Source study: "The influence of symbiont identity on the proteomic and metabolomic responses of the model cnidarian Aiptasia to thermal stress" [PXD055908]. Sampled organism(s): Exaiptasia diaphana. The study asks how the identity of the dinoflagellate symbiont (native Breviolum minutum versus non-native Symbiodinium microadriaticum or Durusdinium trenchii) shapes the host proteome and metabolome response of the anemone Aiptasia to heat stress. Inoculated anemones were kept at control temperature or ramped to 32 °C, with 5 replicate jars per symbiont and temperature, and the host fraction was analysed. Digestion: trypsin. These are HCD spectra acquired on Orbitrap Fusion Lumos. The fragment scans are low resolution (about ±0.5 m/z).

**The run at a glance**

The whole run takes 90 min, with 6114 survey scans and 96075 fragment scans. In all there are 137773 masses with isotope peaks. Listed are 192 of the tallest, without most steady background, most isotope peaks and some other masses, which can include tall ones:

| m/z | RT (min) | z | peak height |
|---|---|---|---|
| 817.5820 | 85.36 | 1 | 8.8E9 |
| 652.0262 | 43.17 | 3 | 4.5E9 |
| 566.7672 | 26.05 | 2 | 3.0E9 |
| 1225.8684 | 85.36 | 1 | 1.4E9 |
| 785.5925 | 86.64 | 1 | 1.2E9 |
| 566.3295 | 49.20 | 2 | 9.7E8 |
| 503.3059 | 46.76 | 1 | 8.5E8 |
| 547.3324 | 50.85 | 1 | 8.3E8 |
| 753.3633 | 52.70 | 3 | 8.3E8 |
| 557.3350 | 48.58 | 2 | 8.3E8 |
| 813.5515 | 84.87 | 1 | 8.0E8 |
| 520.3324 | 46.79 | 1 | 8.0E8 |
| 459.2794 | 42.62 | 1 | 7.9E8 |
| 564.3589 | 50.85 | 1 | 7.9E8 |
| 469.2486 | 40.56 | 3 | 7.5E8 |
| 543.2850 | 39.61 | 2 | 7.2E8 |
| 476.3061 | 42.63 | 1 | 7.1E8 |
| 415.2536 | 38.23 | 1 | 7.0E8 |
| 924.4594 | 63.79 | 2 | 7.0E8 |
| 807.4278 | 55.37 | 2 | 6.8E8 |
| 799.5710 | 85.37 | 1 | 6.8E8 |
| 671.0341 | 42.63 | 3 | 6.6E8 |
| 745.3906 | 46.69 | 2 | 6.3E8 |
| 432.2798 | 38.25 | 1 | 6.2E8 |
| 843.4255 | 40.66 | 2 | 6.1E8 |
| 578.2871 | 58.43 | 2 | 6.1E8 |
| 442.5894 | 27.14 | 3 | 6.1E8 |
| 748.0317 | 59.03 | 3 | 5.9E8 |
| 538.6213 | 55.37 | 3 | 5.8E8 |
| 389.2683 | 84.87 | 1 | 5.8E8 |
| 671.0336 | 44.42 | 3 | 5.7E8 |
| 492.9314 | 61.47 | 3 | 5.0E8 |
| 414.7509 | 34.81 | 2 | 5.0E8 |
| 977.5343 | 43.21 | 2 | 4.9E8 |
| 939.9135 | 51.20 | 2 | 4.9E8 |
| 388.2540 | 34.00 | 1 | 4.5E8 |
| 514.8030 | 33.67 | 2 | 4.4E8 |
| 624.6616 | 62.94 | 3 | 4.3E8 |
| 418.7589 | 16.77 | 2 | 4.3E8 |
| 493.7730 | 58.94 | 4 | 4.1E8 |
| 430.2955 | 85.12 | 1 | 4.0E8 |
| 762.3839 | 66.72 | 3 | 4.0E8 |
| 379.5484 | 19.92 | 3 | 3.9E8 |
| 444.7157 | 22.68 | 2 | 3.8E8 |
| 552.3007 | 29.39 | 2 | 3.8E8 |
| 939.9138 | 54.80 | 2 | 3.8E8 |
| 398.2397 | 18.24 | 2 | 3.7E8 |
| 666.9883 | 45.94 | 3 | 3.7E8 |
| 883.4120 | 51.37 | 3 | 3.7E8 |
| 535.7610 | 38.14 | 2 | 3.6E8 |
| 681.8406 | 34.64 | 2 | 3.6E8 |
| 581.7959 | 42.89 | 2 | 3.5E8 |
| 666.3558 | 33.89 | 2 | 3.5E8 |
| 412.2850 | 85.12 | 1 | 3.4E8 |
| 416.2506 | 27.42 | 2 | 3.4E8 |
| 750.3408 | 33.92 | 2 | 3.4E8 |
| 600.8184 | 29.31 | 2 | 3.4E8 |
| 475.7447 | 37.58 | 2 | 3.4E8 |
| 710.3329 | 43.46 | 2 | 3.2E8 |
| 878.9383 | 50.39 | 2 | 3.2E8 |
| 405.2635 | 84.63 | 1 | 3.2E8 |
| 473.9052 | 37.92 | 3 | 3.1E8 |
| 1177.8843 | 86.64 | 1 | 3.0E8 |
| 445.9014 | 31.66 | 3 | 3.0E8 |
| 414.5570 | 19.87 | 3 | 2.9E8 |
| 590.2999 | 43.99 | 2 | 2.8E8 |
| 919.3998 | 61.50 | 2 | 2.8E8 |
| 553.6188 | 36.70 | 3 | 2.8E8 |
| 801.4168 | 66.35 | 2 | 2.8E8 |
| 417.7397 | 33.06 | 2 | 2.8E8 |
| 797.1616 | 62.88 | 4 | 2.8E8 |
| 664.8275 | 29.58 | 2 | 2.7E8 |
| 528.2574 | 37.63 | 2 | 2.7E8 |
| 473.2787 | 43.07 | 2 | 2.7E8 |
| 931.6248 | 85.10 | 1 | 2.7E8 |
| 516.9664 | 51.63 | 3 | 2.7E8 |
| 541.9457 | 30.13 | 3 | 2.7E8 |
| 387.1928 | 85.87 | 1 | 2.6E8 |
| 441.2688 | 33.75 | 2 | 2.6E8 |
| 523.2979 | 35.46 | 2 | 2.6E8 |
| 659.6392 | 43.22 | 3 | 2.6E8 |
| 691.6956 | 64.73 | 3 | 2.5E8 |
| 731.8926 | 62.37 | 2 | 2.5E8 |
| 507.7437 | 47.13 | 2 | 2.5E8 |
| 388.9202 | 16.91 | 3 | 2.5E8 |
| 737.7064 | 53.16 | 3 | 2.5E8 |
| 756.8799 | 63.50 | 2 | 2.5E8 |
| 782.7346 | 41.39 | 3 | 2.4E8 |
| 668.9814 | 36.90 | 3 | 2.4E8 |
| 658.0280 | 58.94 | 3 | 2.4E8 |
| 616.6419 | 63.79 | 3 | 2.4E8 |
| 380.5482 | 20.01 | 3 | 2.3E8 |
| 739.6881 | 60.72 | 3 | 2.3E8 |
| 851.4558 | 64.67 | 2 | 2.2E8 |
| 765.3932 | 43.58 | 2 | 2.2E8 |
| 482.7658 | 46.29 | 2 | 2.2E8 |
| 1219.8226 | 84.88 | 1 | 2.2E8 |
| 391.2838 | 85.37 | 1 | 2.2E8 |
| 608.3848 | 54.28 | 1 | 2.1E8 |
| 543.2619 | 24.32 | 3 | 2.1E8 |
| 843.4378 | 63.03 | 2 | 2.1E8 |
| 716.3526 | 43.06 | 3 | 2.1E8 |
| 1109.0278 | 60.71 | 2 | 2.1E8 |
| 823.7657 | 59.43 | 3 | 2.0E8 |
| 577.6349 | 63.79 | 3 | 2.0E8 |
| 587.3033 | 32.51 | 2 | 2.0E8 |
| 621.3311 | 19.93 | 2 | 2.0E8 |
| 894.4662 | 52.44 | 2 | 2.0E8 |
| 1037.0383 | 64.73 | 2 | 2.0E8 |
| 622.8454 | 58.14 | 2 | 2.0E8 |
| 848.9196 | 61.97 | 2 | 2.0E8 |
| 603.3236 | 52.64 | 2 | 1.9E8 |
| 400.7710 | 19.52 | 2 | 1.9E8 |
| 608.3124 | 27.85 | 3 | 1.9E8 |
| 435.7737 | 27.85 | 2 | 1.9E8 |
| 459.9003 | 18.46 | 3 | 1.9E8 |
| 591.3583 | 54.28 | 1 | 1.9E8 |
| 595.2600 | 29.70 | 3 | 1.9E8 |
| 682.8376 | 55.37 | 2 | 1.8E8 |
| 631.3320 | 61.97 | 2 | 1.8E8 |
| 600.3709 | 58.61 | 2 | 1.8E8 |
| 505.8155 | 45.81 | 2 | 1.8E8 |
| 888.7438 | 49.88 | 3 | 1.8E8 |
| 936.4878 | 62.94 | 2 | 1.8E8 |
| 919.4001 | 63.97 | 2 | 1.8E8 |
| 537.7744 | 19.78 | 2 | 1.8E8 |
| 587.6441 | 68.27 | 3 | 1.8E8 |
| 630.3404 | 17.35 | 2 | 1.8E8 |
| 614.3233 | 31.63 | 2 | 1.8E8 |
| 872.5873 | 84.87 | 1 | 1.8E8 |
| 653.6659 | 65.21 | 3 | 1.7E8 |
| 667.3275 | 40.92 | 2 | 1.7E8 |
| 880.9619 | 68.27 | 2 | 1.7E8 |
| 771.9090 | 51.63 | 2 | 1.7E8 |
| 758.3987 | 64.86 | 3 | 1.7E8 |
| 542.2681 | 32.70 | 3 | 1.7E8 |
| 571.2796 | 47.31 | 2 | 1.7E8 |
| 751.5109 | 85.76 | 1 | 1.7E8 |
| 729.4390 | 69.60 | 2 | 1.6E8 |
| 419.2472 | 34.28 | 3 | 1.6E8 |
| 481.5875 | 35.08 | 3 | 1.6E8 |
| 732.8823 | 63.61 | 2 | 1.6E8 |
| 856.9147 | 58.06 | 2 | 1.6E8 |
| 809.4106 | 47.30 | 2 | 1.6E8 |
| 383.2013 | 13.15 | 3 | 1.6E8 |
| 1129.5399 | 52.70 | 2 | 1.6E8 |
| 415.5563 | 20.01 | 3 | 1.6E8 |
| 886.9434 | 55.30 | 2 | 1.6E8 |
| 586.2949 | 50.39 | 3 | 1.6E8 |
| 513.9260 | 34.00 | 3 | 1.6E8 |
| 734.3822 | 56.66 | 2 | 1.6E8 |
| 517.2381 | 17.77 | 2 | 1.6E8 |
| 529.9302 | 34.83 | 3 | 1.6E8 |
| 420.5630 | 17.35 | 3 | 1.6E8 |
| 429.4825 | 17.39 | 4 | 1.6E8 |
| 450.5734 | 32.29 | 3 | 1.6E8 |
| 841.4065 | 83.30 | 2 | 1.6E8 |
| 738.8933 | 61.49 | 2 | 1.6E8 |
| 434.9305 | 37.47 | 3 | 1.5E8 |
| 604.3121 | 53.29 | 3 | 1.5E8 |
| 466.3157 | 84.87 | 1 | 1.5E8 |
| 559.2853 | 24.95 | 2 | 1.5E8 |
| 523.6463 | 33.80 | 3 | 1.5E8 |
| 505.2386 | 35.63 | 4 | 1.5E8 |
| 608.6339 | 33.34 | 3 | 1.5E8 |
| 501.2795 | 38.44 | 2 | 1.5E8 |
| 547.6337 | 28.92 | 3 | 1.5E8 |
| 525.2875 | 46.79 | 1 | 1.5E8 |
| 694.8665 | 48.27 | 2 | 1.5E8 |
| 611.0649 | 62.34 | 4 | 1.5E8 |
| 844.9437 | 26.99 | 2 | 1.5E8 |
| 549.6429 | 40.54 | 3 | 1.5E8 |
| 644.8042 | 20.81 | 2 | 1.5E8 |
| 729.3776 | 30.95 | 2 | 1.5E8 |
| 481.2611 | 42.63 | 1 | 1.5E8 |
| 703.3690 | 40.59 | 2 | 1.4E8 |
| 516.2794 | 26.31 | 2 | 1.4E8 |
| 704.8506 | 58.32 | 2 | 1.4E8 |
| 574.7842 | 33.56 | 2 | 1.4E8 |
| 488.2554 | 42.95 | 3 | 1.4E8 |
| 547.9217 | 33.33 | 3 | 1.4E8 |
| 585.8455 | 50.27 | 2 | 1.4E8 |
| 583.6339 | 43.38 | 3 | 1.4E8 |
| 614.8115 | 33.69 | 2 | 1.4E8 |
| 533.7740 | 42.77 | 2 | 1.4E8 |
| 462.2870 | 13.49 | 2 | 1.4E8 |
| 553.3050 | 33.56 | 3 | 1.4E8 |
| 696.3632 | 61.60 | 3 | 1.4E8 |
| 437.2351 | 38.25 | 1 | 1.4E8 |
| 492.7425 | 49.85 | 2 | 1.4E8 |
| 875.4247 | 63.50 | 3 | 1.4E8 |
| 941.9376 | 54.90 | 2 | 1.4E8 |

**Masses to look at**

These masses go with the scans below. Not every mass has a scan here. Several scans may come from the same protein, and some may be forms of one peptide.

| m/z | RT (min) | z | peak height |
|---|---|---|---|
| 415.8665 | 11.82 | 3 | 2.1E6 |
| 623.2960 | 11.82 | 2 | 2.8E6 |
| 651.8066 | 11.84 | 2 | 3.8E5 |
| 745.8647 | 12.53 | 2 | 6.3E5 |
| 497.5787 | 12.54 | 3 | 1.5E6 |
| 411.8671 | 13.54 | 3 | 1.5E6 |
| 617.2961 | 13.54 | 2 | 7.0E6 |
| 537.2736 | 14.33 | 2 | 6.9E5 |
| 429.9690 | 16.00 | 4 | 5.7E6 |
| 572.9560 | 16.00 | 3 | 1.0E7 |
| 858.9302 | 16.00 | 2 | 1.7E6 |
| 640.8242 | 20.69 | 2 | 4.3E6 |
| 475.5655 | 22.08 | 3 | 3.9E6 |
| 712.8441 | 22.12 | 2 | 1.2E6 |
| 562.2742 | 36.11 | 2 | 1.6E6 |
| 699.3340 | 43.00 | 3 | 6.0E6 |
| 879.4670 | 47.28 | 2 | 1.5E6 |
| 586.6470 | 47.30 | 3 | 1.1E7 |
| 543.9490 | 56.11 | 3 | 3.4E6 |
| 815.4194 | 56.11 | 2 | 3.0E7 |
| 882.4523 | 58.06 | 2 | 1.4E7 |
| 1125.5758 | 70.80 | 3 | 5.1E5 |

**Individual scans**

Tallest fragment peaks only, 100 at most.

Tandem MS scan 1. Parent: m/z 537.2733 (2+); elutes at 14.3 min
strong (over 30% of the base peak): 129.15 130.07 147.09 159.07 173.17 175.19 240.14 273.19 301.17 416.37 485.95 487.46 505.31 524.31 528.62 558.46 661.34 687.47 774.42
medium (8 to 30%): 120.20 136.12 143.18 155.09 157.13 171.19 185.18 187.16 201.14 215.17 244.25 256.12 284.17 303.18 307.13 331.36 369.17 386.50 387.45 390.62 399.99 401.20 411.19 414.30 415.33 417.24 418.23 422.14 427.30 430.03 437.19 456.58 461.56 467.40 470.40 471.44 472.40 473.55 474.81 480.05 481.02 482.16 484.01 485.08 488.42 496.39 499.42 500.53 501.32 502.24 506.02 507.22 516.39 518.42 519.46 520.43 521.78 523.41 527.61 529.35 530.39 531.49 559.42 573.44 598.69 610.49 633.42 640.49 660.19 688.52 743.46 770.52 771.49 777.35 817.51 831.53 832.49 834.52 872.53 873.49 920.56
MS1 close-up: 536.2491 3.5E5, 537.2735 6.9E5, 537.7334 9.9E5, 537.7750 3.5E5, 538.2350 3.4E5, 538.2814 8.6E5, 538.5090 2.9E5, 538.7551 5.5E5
Assigned peaks:
528.62,p-H2O++
687.47,y6
240.14,b2
558.46,y5
175.19,y1
487.46,y4
416.37,y3
516.39,b4
771.49,b7
817.51,y7-NH3
303.18,y2
834.52,y7
369.17,b3-H2O
470.40,y4-NH3
Candidates:
  (-17.03)-QKM(+15.99)EAALQR (confidence 0.99)

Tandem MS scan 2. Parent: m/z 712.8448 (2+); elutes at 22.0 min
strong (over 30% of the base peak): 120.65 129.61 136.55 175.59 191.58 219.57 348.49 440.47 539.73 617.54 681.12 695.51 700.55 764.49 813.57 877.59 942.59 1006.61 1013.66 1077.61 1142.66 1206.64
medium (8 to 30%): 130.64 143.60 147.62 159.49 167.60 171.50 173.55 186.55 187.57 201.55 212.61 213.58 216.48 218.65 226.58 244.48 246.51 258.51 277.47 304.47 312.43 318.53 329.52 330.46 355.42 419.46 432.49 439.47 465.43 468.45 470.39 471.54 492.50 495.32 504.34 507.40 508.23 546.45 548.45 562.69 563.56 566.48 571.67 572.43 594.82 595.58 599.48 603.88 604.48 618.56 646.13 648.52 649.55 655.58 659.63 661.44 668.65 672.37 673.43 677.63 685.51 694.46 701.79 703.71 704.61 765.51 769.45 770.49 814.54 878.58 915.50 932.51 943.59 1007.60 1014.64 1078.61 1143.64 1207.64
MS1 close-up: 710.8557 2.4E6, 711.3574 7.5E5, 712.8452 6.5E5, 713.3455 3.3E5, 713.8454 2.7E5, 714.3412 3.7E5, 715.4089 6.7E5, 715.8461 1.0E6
Assigned peaks:
348.49,b3
1077.61,y9
617.54,y5
877.59,y7
539.73,y9++
764.49,y6
1006.61,y8
1206.64,y10
677.63,y11++
1078.61,y9 iso1
546.45,y4
419.46,b4
548.45,b5
1007.60,y8 iso1
1207.64,y10 iso1
432.49,y3
878.58,y7 iso1
304.47,y2
618.56,y5 iso1
439.47,y7++
661.44,b6
765.51,y6 iso1
599.48,y5-H2O
Candidates:
  AFEAELM(+15.99)ANKER (confidence 0.99)

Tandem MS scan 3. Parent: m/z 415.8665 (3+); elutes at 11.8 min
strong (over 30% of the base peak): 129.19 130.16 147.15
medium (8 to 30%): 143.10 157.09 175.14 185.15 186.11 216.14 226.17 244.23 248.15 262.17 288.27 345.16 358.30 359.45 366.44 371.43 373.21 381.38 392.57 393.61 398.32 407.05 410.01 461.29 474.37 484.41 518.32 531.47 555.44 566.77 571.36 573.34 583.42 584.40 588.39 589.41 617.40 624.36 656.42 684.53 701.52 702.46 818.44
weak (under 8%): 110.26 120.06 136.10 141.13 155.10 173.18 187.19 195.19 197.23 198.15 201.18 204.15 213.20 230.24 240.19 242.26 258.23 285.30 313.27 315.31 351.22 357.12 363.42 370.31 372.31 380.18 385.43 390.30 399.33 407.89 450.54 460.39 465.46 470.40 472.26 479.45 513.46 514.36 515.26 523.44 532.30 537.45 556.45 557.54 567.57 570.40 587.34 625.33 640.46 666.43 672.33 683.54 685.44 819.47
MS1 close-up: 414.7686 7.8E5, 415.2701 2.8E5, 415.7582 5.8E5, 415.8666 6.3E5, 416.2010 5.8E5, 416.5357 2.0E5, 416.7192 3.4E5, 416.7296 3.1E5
Assigned peaks:
129.19,y1-H2O
147.15,y1
157.09,a2
566.77,y10++
624.36,y5
185.15,b2
818.44,y7
381.38,y6++
531.47,y9++
393.61,b7++
262.17,y2
461.29,y4
244.23,y2-H2O
474.37,y8++
625.33,y5 iso1
136.10,Imm-Y
390.30,y3
819.47,y7 iso1
Candidates:
  LANEGHYAQDK (confidence 0.99)

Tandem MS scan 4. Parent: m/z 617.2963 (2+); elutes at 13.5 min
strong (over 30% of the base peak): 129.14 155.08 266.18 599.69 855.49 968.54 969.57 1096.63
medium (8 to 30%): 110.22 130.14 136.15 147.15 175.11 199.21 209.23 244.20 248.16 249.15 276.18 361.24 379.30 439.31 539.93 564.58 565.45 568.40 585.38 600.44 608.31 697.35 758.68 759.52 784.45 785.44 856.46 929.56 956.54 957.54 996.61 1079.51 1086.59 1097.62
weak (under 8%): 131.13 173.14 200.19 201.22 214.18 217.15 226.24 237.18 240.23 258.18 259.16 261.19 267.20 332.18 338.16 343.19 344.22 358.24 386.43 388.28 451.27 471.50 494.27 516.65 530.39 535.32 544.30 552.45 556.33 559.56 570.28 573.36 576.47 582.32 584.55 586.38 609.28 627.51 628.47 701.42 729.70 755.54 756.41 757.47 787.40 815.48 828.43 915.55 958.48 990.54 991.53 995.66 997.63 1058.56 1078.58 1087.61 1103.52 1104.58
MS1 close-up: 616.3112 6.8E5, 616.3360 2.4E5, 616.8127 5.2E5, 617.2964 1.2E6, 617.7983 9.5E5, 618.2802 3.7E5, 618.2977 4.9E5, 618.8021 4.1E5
Assigned peaks:
968.54,y8
969.57,y8 iso1
855.49,y7
266.18,b2
1096.63,y9
1097.62,y9 iso1
608.31,p-H2O++
249.15,b2-NH3
856.46,y7 iso1
175.11,y1
784.45,y6
361.24,b3-H2O
568.40,y4
379.30,b3
439.31,y3
248.16,b2-H2O
697.35,y5
785.44,y6 iso1
136.15,Imm-Y
1078.58,y9-H2O
Candidates:
  HQIASEETYR (confidence 0.99)

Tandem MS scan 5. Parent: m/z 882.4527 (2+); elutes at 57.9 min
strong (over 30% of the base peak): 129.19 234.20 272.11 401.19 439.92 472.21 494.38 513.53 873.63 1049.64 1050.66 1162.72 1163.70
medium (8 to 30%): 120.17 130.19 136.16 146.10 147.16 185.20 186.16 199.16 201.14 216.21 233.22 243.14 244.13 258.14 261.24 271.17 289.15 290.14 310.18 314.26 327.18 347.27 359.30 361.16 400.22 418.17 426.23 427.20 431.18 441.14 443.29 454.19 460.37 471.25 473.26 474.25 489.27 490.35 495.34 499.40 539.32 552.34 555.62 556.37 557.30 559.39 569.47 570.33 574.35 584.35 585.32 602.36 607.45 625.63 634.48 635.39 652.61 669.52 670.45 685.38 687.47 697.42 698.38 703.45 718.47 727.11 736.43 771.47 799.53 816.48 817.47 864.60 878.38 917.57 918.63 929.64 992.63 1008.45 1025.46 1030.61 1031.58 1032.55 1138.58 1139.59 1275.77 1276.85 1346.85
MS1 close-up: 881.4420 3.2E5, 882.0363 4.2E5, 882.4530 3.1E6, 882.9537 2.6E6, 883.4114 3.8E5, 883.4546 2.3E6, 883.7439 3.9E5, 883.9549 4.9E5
Assigned peaks:
1049.64,y9
472.21,b4-NH3
401.19,b3-NH3
1162.72,y10
272.11,b2-NH3
1050.66,y9 iso1
494.38,y4
873.63,p-H2O++
234.20,y2
129.19,y1-H2O
1163.70,y10 iso1
471.25,b4-H2O
585.32,b5-NH3
607.45,y5
864.60,y7
584.35,b5-H2O
347.27,y3
120.17,Imm-F
147.16,y1
1275.77,y11
697.42,b6-H2O
289.15,b2
489.27,b4
473.26,b4-NH3 iso1
418.17,b3
1139.59,b10-H2O
602.36,b5
736.43,y6
687.47,a6
261.24,a2
400.22,b3-H2O
1346.85,y12
216.21,y2-H2O
1276.85,y11 iso1
271.17,b2-H2O
718.47,y6-H2O
992.63,y8
495.34,y4 iso1
574.35,a5
Candidates:
  QC(+57.02)EALLGQQELFLSK (confidence 0.99)

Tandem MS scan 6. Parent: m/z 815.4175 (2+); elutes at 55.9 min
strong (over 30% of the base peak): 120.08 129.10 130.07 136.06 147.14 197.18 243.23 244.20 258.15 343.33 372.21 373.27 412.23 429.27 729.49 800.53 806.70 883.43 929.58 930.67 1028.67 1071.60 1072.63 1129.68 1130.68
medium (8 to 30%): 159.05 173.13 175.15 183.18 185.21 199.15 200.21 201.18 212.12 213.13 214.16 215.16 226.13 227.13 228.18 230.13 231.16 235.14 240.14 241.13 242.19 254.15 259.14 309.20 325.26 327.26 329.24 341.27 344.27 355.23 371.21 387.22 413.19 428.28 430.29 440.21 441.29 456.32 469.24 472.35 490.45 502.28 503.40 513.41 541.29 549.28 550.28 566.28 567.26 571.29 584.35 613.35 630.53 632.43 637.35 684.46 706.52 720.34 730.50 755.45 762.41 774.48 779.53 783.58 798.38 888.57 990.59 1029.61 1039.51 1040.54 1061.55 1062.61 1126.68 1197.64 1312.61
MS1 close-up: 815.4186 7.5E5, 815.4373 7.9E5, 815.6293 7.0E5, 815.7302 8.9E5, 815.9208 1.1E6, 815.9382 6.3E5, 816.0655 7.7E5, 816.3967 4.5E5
Assigned peaks:
929.58,y8
129.10,y1-H2O
1129.68,y10
729.49,y6
412.23,b4-H2O
147.14,y1
1028.67,y9
806.70,p-H2O++
800.53,y7
930.67,y8 iso1
883.43,b9-H2O
1130.68,y10 iso1
355.23,b3-H2O or y3-H2O
231.16,a2
630.53,y5
502.28,y4
259.14,b2
613.35,y5-NH3
584.35,b6-H2O
1029.61,y9 iso1
730.50,y6 iso1
Candidates:
  EENGATVEAVQELIK (confidence 0.99)

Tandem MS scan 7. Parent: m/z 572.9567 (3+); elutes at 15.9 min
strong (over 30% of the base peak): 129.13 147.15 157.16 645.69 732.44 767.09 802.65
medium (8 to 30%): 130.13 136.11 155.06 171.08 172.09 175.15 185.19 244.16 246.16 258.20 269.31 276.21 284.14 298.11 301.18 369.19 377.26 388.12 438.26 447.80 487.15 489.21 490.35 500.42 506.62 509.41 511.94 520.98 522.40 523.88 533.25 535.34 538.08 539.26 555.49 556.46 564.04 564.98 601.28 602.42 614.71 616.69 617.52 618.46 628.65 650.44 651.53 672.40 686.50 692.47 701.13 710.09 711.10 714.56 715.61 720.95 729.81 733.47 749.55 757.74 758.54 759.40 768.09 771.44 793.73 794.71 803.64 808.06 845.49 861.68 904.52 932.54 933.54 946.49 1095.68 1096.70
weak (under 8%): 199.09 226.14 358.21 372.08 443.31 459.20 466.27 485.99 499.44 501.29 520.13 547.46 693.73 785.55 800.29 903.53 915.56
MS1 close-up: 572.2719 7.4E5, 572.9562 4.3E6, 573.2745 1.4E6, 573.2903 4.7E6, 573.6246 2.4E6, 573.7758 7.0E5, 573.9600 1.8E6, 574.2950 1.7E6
Relative to scan 3, the neutral mass is about 471.27 Da heavier. Shared peaks include scan 3's b2 and y1. Shifted by that mass, divided by the ion's charge: that scan's y2 to 733.47 (y6 here), y4 to 932.54 (y8 here), y5 to 1095.68 (y9 here), y8++ to 710.09 (y12++ here), y9++ to 767.09 (y13++ here).
Assigned peaks:
802.65,y14++
767.09,y13++
157.16,a2
129.13,y1-H2O
645.69,y11++
147.15,y1
185.19,b2
932.54,y8
1095.68,y9
710.09,y12++
618.46,y5
377.26,y3
733.47,y6
490.35,y4
1096.70,y9 iso1
258.20,y2-H2O
933.54,y8 iso1
136.11,Imm-Y
276.21,y2
915.56,y8-NH3
785.55,b7
Candidates:
  LANEGHYAQDKITEK (confidence 0.99)

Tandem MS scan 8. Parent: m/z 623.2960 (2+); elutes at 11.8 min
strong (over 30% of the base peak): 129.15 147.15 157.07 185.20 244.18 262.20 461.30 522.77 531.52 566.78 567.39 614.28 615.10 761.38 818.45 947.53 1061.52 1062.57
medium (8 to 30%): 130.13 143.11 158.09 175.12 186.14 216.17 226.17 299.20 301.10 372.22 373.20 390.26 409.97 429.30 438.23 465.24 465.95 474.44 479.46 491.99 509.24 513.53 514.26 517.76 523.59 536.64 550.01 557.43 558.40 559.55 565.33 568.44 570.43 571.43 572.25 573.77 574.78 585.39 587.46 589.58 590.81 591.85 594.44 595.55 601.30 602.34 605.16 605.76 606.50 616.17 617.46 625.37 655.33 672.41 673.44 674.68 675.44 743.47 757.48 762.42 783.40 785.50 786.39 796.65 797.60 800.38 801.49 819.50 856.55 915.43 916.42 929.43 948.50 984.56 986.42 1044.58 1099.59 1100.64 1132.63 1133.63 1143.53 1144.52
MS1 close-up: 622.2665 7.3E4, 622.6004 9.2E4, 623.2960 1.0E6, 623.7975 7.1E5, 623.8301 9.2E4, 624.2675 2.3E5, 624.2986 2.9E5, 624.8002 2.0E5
Same neutral mass as scan 3, at another charge and at about the same time. Recurring here: scan 3's y1, y2, y3, y4, y7, y8++, y9++ and y10++.
Assigned peaks:
531.52,y9++
818.45,y7
566.78,y10++
1061.52,y9
129.15,y1-H2O
185.20,b2
157.07,a2
461.30,y4
947.53,y8
262.20,y2
761.38,y6
244.18,y2-H2O
147.15,y1
614.28,p-H2O++
1062.57,y9 iso1
819.50,y7 iso1
1132.63,y10
409.97,y7++
785.50,b7
299.20,b3
948.50,y8 iso1
390.26,y3
474.44,y8++
984.56,b9
762.42,y6 iso1
929.43,y8-H2O
1099.59,b10
800.38,y7-H2O
372.22,y3-H2O or y6-H2O++
1133.63,y10 iso1
1100.64,b10 iso1
786.39,b7 iso1
Candidates:
  LANEGHYAQDK (confidence 0.99)

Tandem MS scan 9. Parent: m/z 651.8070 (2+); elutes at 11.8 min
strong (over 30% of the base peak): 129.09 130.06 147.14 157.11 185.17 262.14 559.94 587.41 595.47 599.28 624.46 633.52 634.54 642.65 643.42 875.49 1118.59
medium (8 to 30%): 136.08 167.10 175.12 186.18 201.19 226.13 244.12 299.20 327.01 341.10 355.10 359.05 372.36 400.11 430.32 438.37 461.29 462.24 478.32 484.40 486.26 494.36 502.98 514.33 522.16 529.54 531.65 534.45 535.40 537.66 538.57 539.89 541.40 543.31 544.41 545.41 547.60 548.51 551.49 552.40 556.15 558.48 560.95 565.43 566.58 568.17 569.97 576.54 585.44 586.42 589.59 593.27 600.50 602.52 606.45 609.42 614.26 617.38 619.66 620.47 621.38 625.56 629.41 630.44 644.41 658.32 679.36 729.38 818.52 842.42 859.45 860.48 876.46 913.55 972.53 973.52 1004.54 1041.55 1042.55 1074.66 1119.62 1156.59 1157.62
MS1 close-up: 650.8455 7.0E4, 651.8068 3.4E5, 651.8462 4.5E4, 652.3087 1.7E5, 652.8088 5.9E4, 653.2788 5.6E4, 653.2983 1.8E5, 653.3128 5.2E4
Relative to scan 3, the neutral mass is about 57.02 Da heavier. The peaks in common include scan 3's b2, y1, y2, y4 and y5. Shifted by that mass, divided by the ion's charge: that scan's y7 to 875.49, y8++ to 502.98, y9++ to 559.94, y10++ to 595.47.
Assigned peaks:
129.09,y1-H2O
595.47,y10++
559.94,y9++
642.65,p-H2O++
875.49,y7
147.14,y1
1118.59,y9
157.11,a2
624.46,y5
185.17,b2
262.14,y2
502.98,y8++
136.08,Imm-Y
461.29,y4
167.10,b2-H2O
1004.54,y8
818.52,y6
913.55,b8
842.42,b7
1119.62,y9 iso1
876.46,y7 iso1
679.36,b6
438.37,y7++
299.20,b3
625.56,y5 iso1
1156.59,b10
1041.55,b9
1157.62,b10 iso1
Candidates:
  LANEGH(+57.02)YAQDK (confidence 0.75)

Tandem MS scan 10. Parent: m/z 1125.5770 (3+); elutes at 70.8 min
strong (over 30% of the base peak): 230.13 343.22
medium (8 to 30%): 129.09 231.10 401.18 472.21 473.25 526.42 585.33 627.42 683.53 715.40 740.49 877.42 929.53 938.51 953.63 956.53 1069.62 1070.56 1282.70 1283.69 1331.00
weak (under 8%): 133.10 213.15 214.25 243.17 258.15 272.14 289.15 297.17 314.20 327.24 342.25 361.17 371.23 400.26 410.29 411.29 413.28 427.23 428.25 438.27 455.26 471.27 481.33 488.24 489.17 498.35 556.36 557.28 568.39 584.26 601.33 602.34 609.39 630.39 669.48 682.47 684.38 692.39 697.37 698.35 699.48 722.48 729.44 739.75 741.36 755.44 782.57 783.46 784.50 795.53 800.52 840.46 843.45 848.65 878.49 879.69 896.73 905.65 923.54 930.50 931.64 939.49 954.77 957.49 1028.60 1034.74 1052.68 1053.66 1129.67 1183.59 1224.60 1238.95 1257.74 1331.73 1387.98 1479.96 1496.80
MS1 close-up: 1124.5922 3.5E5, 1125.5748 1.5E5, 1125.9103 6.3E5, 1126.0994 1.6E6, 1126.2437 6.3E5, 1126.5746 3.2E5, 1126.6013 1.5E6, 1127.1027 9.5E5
Compared with scan 6, the neutral mass is about 1744.89 Da heavier. Recurring here: scan 6's y5, y6, y7, y8 and y10.
Assigned peaks:
472.21,b4-NH3
401.18,b3-NH3 or y7++
1331.00,y24++
929.53,y8
473.25,b4-NH3 iso1
129.09,y1-H2O
585.33,b5-NH3
740.49,y20+++
715.40,b6
698.35,b6-NH3
1129.67,y10
584.26,b5-H2O
630.39,y5
800.52,y7
879.69,y16++
1257.74,y12
729.44,y6
697.37,b6-H2O
782.57,y7-H2O
289.15,b2
930.50,y8 iso1
699.48,b6-NH3 iso1
Candidates:
  QC(+57.02)EALLGQQELFLSKEENGATVEAVQELIK (confidence 0.90)

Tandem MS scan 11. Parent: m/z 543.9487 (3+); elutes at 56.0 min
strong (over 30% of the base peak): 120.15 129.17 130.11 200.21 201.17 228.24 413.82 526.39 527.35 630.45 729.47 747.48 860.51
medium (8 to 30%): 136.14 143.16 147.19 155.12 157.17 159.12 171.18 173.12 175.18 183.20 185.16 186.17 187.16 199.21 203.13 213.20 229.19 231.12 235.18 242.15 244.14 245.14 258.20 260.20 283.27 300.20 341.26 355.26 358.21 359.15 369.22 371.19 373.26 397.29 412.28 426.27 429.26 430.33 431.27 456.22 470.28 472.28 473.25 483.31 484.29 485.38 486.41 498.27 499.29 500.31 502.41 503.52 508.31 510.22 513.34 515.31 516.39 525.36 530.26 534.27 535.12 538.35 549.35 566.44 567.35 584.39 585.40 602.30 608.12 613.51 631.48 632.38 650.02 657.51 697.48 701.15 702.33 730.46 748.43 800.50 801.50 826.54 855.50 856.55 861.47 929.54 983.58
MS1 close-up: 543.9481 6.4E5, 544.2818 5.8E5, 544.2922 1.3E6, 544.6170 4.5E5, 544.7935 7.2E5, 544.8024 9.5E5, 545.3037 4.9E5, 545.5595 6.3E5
Same neutral mass as scan 6, in a different charge state and at about the same time. The peaks in common include scan 6's y1, y4, y5, y6, y7 and y8.
Assigned peaks:
129.17,y1-H2O
729.47,y6
630.45,y5
147.19,y1
800.50,y7
929.54,y8
231.12,a2
502.41,y4
373.26,y3 or b3
631.48,y5 iso1
602.30,b6
730.46,y6 iso1
260.20,y2
801.50,y7 iso1
Candidates:
  EENGATVEAVQELIK (confidence 0.99)

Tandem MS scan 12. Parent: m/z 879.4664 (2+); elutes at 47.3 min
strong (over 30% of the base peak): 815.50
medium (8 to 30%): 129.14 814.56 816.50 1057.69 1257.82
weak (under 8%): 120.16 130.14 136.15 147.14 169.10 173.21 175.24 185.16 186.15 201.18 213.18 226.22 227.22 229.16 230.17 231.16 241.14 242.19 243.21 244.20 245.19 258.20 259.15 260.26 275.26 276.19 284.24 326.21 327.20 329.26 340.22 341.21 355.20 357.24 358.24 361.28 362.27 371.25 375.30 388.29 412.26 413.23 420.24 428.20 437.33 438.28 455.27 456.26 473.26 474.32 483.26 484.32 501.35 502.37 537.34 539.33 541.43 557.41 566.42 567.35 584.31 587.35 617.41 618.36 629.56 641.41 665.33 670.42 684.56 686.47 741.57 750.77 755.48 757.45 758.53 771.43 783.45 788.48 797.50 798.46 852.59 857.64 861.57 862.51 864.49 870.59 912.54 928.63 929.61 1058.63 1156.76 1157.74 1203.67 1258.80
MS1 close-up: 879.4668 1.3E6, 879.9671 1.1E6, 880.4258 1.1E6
Relative to scan 11, the neutral mass is about 128.09 Da heavier. The peaks in common include scan 11's y1. Moved by the same mass: scan 11's y2 to 388.29 (y3 here), y5 to 758.53 (y6 here), y6 to 857.64 (y7 here), y7 to 928.63 (y8 here), y8 to 1057.69 (y9 here).
Assigned peaks:
129.14,y1-H2O
1057.69,y9
1257.82,y11
1156.76,y10
928.63,y8
412.26,b4-H2O
147.14,y1
1058.63,y9 iso1
355.20,b3-H2O
1258.80,y11 iso1
857.64,y7
758.53,y6
231.16,a2
275.26,y2
929.61,y8 iso1
258.20,y2-NH3
473.26,a5
584.31,b6-H2O
259.15,b2
1157.74,y10 iso1
388.29,y3
483.26,b5-H2O
241.14,b2-H2O
Candidates:
  EENGATVEAVQELIKK (confidence 0.99)

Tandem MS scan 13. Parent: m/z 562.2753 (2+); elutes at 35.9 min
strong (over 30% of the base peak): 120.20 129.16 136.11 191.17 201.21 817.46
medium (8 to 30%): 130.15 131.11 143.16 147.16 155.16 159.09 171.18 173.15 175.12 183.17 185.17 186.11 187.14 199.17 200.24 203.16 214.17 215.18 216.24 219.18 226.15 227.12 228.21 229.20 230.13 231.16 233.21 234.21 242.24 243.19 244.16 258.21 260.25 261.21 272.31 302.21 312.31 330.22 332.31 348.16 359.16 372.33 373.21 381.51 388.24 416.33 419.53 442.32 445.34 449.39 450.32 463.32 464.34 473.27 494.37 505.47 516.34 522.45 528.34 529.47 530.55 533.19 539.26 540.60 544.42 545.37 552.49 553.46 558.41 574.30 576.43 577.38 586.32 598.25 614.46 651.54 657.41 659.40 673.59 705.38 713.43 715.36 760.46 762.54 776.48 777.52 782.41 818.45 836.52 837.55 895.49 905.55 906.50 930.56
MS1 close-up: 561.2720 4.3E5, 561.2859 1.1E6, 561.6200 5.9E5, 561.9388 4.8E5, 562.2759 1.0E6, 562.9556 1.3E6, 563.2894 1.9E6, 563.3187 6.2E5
Relative to scan 2, this peptide measures about 301.14 Da lighter. The peaks in common include scan 2's b3. Shifted by that mass: that scan's y6 to 463.32 (y4 here), y7 to 576.43 (y5 here), y8 to 705.38 (y6 here), y9 to 776.48 (y7 here), y10 to 905.55 (y8 here).
Assigned peaks:
129.16,y1-H2O
120.20,Imm-F
191.17,a2
201.21,b2-H2O
147.16,y1
219.18,b2
905.55,y8
332.31,y3
776.48,y7
553.46,p-H2O++
244.16,y2-NH3
261.21,y2
705.38,y6
463.32,y4
576.43,y5
906.50,y8 iso1
330.22,b3-H2O
445.34,y4-H2O
348.16,b3
Candidates:
  AFEAELMANK (confidence 0.99)

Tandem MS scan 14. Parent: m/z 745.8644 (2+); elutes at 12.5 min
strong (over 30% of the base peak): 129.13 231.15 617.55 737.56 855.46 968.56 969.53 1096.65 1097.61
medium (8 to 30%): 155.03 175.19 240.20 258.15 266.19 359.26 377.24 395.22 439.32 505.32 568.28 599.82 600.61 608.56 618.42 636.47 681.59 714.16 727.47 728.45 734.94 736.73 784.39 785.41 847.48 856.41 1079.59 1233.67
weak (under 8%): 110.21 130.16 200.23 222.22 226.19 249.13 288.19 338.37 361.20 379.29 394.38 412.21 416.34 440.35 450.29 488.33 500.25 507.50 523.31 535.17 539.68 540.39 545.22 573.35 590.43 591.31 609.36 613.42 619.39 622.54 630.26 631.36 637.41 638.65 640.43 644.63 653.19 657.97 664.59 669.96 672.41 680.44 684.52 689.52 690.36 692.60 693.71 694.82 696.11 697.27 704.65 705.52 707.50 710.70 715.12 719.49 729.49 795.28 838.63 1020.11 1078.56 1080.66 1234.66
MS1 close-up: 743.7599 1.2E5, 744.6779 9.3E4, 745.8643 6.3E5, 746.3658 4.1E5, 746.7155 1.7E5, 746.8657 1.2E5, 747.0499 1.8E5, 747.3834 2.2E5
Relative to scan 4, this peptide measures about 257.14 Da heavier. Shared peaks include scan 4's y1, y3, y4, y6, y7, y8 and y9. Shifted by that mass: scan 4's b2 to 523.31 (b4 here), b3 to 636.47 (b5 here).
Assigned peaks:
617.55,y10++
1096.65,y9
968.56,y8
855.46,y7
1097.61,y9 iso1
969.53,y8 iso1
736.73,p-H2O++
856.41,y7 iso1
784.39,y6
377.24,b3-H2O
175.19,y1
681.59,y11++
1233.67,y10
1079.59,y9-NH3
240.20,b2-H2O
568.28,y4
395.22,b3
636.47,b5
439.32,y3
785.41,y6 iso1
608.56,y10-H2O++ or a5
505.32,b4-H2O
258.15,b2
523.31,b4
1234.66,y10 iso1
110.21,Imm-H
689.52,b6-H2O
1078.56,y9-H2O
680.44,y5-NH3
707.50,b6
1080.66,y9-NH3 iso1
338.37,y2
440.35,y3 iso1
Candidates:
  EKHQIASEETYR (confidence 0.99)

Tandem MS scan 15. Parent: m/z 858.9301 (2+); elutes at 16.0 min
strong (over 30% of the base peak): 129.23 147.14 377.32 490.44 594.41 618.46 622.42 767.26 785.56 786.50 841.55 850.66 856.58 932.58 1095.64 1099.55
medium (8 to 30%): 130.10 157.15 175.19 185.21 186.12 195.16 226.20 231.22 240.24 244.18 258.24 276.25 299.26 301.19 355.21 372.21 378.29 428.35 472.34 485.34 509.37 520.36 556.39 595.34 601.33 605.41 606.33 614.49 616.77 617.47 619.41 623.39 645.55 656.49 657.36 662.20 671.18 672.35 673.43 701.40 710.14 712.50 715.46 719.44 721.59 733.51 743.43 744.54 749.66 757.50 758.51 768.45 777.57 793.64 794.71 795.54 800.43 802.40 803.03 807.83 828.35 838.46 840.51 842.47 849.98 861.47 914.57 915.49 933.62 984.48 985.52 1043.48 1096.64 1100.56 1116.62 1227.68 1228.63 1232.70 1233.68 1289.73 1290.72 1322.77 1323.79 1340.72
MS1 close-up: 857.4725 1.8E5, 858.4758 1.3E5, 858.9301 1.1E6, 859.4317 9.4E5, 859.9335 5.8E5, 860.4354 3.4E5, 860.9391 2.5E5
Same neutral mass as scan 7, in a different charge state and at about the same time. Recurring here: scan 7's y4, y5, y6, y8, y9, y11++, y12++ and y13++.
Assigned peaks:
377.32,y3
1095.64,y9
932.58,y8
785.56,b7
767.26,y13++
622.42,b6
129.23,y1-H2O
1099.55,b10
618.46,y5
594.41,a6
147.14,y1
856.58,b8
786.50,b7 iso1
490.44,y4
1096.64,y9 iso1
1227.68,b11
984.48,b9
258.24,y2-H2O
1289.73,y11
849.98,p-H2O++
276.25,y2
185.21,b2
299.26,b3
1322.77,b12-H2O
1100.56,b10 iso1
933.62,y8 iso1
645.55,y11++
861.47,y7
1232.70,y10
157.15,a2
733.51,y6
1290.72,y11 iso1
1228.63,b11 iso1
710.14,y12++
623.39,b6 iso1
1323.79,b12-H2O iso1
619.41,y5 iso1
1233.68,y10 iso1
485.34,b5
838.46,b8-H2O
1340.72,b12
428.35,b4
715.46,y6-H2O
985.52,b9 iso1
378.29,y3 iso1
914.57,y8-H2O
472.34,y4-H2O
Candidates:
  LANEGHYAQDKITEK (confidence 0.99)

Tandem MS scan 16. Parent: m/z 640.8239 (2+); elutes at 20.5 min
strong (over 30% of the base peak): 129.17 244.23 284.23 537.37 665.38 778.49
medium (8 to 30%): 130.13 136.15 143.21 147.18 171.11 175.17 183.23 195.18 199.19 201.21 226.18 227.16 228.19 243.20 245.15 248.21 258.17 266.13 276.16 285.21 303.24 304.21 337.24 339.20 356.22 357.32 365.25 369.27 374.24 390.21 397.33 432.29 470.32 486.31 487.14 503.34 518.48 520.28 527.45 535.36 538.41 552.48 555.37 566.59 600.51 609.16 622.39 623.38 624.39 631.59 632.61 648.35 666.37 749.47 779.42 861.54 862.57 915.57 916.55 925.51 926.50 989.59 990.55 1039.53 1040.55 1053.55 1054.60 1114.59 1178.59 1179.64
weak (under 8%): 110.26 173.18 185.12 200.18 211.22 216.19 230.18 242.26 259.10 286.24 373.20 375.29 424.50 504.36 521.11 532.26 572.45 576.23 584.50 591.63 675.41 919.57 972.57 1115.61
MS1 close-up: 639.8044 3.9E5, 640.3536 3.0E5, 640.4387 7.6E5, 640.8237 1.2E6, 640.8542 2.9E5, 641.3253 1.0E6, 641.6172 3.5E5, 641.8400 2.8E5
Assigned peaks:
665.38,y5
778.49,y6
537.37,y4
175.17,y1
925.51,y7
374.24,y3
666.37,y5 iso1
228.19,b2
779.42,y6 iso1
486.31,b4-NH3
1053.55,y8
356.22,b3
926.50,y7 iso1
538.41,y4 iso1
339.20,b3-NH3
503.34,b4
527.45,y8++
1054.60,y8 iso1
520.28,y4-NH3
136.15,Imm-Y
648.35,y5-NH3
303.24,y2
584.50,y9++
211.22,b2-NH3
Candidates:
  INQM(+15.99)IQYAQR (confidence 0.99)

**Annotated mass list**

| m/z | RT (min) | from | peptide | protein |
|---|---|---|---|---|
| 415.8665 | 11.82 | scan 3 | LANEGHYAQDK | Spectrin beta chain (A0A913X4F3) |
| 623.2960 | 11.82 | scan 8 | LANEGHYAQDK | Spectrin beta chain (A0A913X4F3) |
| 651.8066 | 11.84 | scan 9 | LANEGH(+57.02)YAQDK (uncertain) | Spectrin beta chain (A0A913X4F3), if the peptide is right |
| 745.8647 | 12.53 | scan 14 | EKHQIASEETYR | Spectrin beta chain (A0A913X4F3) |
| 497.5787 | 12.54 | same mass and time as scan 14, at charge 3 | EKHQIASEETYR | Spectrin beta chain (A0A913X4F3) |
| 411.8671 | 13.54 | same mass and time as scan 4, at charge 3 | HQIASEETYR | Spectrin beta chain (A0A913X4F3) |
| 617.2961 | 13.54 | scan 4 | HQIASEETYR | Spectrin beta chain (A0A913X4F3) |
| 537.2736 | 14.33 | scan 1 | (-17.03)-QKM(+15.99)EAALQR | Spectrin beta chain (A0A913X4F3) |
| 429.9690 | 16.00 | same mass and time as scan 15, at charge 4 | LANEGHYAQDKITEK | Spectrin beta chain (A0A913X4F3) |
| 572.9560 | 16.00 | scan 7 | LANEGHYAQDKITEK | Spectrin beta chain (A0A913X4F3) |
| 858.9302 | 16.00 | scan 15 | LANEGHYAQDKITEK | Spectrin beta chain (A0A913X4F3) |
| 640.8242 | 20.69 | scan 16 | INQM(+15.99)IQYAQR | Spectrin beta chain (A0A913X4F3) |
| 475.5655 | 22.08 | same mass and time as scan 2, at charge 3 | AFEAELM(+15.99)ANKER | Spectrin beta chain (A0A913X4F3) |
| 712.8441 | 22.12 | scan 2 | AFEAELM(+15.99)ANKER | Spectrin beta chain (A0A913X4F3) |
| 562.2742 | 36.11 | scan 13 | AFEAELMANK | Spectrin beta chain (A0A913X4F3) |
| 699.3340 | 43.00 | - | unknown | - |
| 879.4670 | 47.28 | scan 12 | EENGATVEAVQELIKK | Spectrin beta chain (A0A913X4F3) |
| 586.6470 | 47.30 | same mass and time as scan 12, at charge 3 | EENGATVEAVQELIKK | Spectrin beta chain (A0A913X4F3) |
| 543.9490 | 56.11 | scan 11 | EENGATVEAVQELIK | Spectrin beta chain (A0A913X4F3) |
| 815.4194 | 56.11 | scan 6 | EENGATVEAVQELIK | Spectrin beta chain (A0A913X4F3) |
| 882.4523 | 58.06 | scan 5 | QC(+57.02)EALLGQQELFLSK | Spectrin beta chain (A0A913X4F3) |
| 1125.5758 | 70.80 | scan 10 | QC(+57.02)EALLGQQELFLSKEENGATVEAVQELIK | Spectrin beta chain (A0A913X4F3) |

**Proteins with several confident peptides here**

- Scans 1, 2, 3, 4, 5, 6, 7, 8, 10, 11, 12, 13, 14, 15 and 16: 12 peptides of Spectrin beta chain (A0A913X4F3). These scans cover residues 1225-1255, 1270-1294, 1307-1315, 1338-1349 and 1363-1374 of its 2353 residues. Scan 9 may belong here too.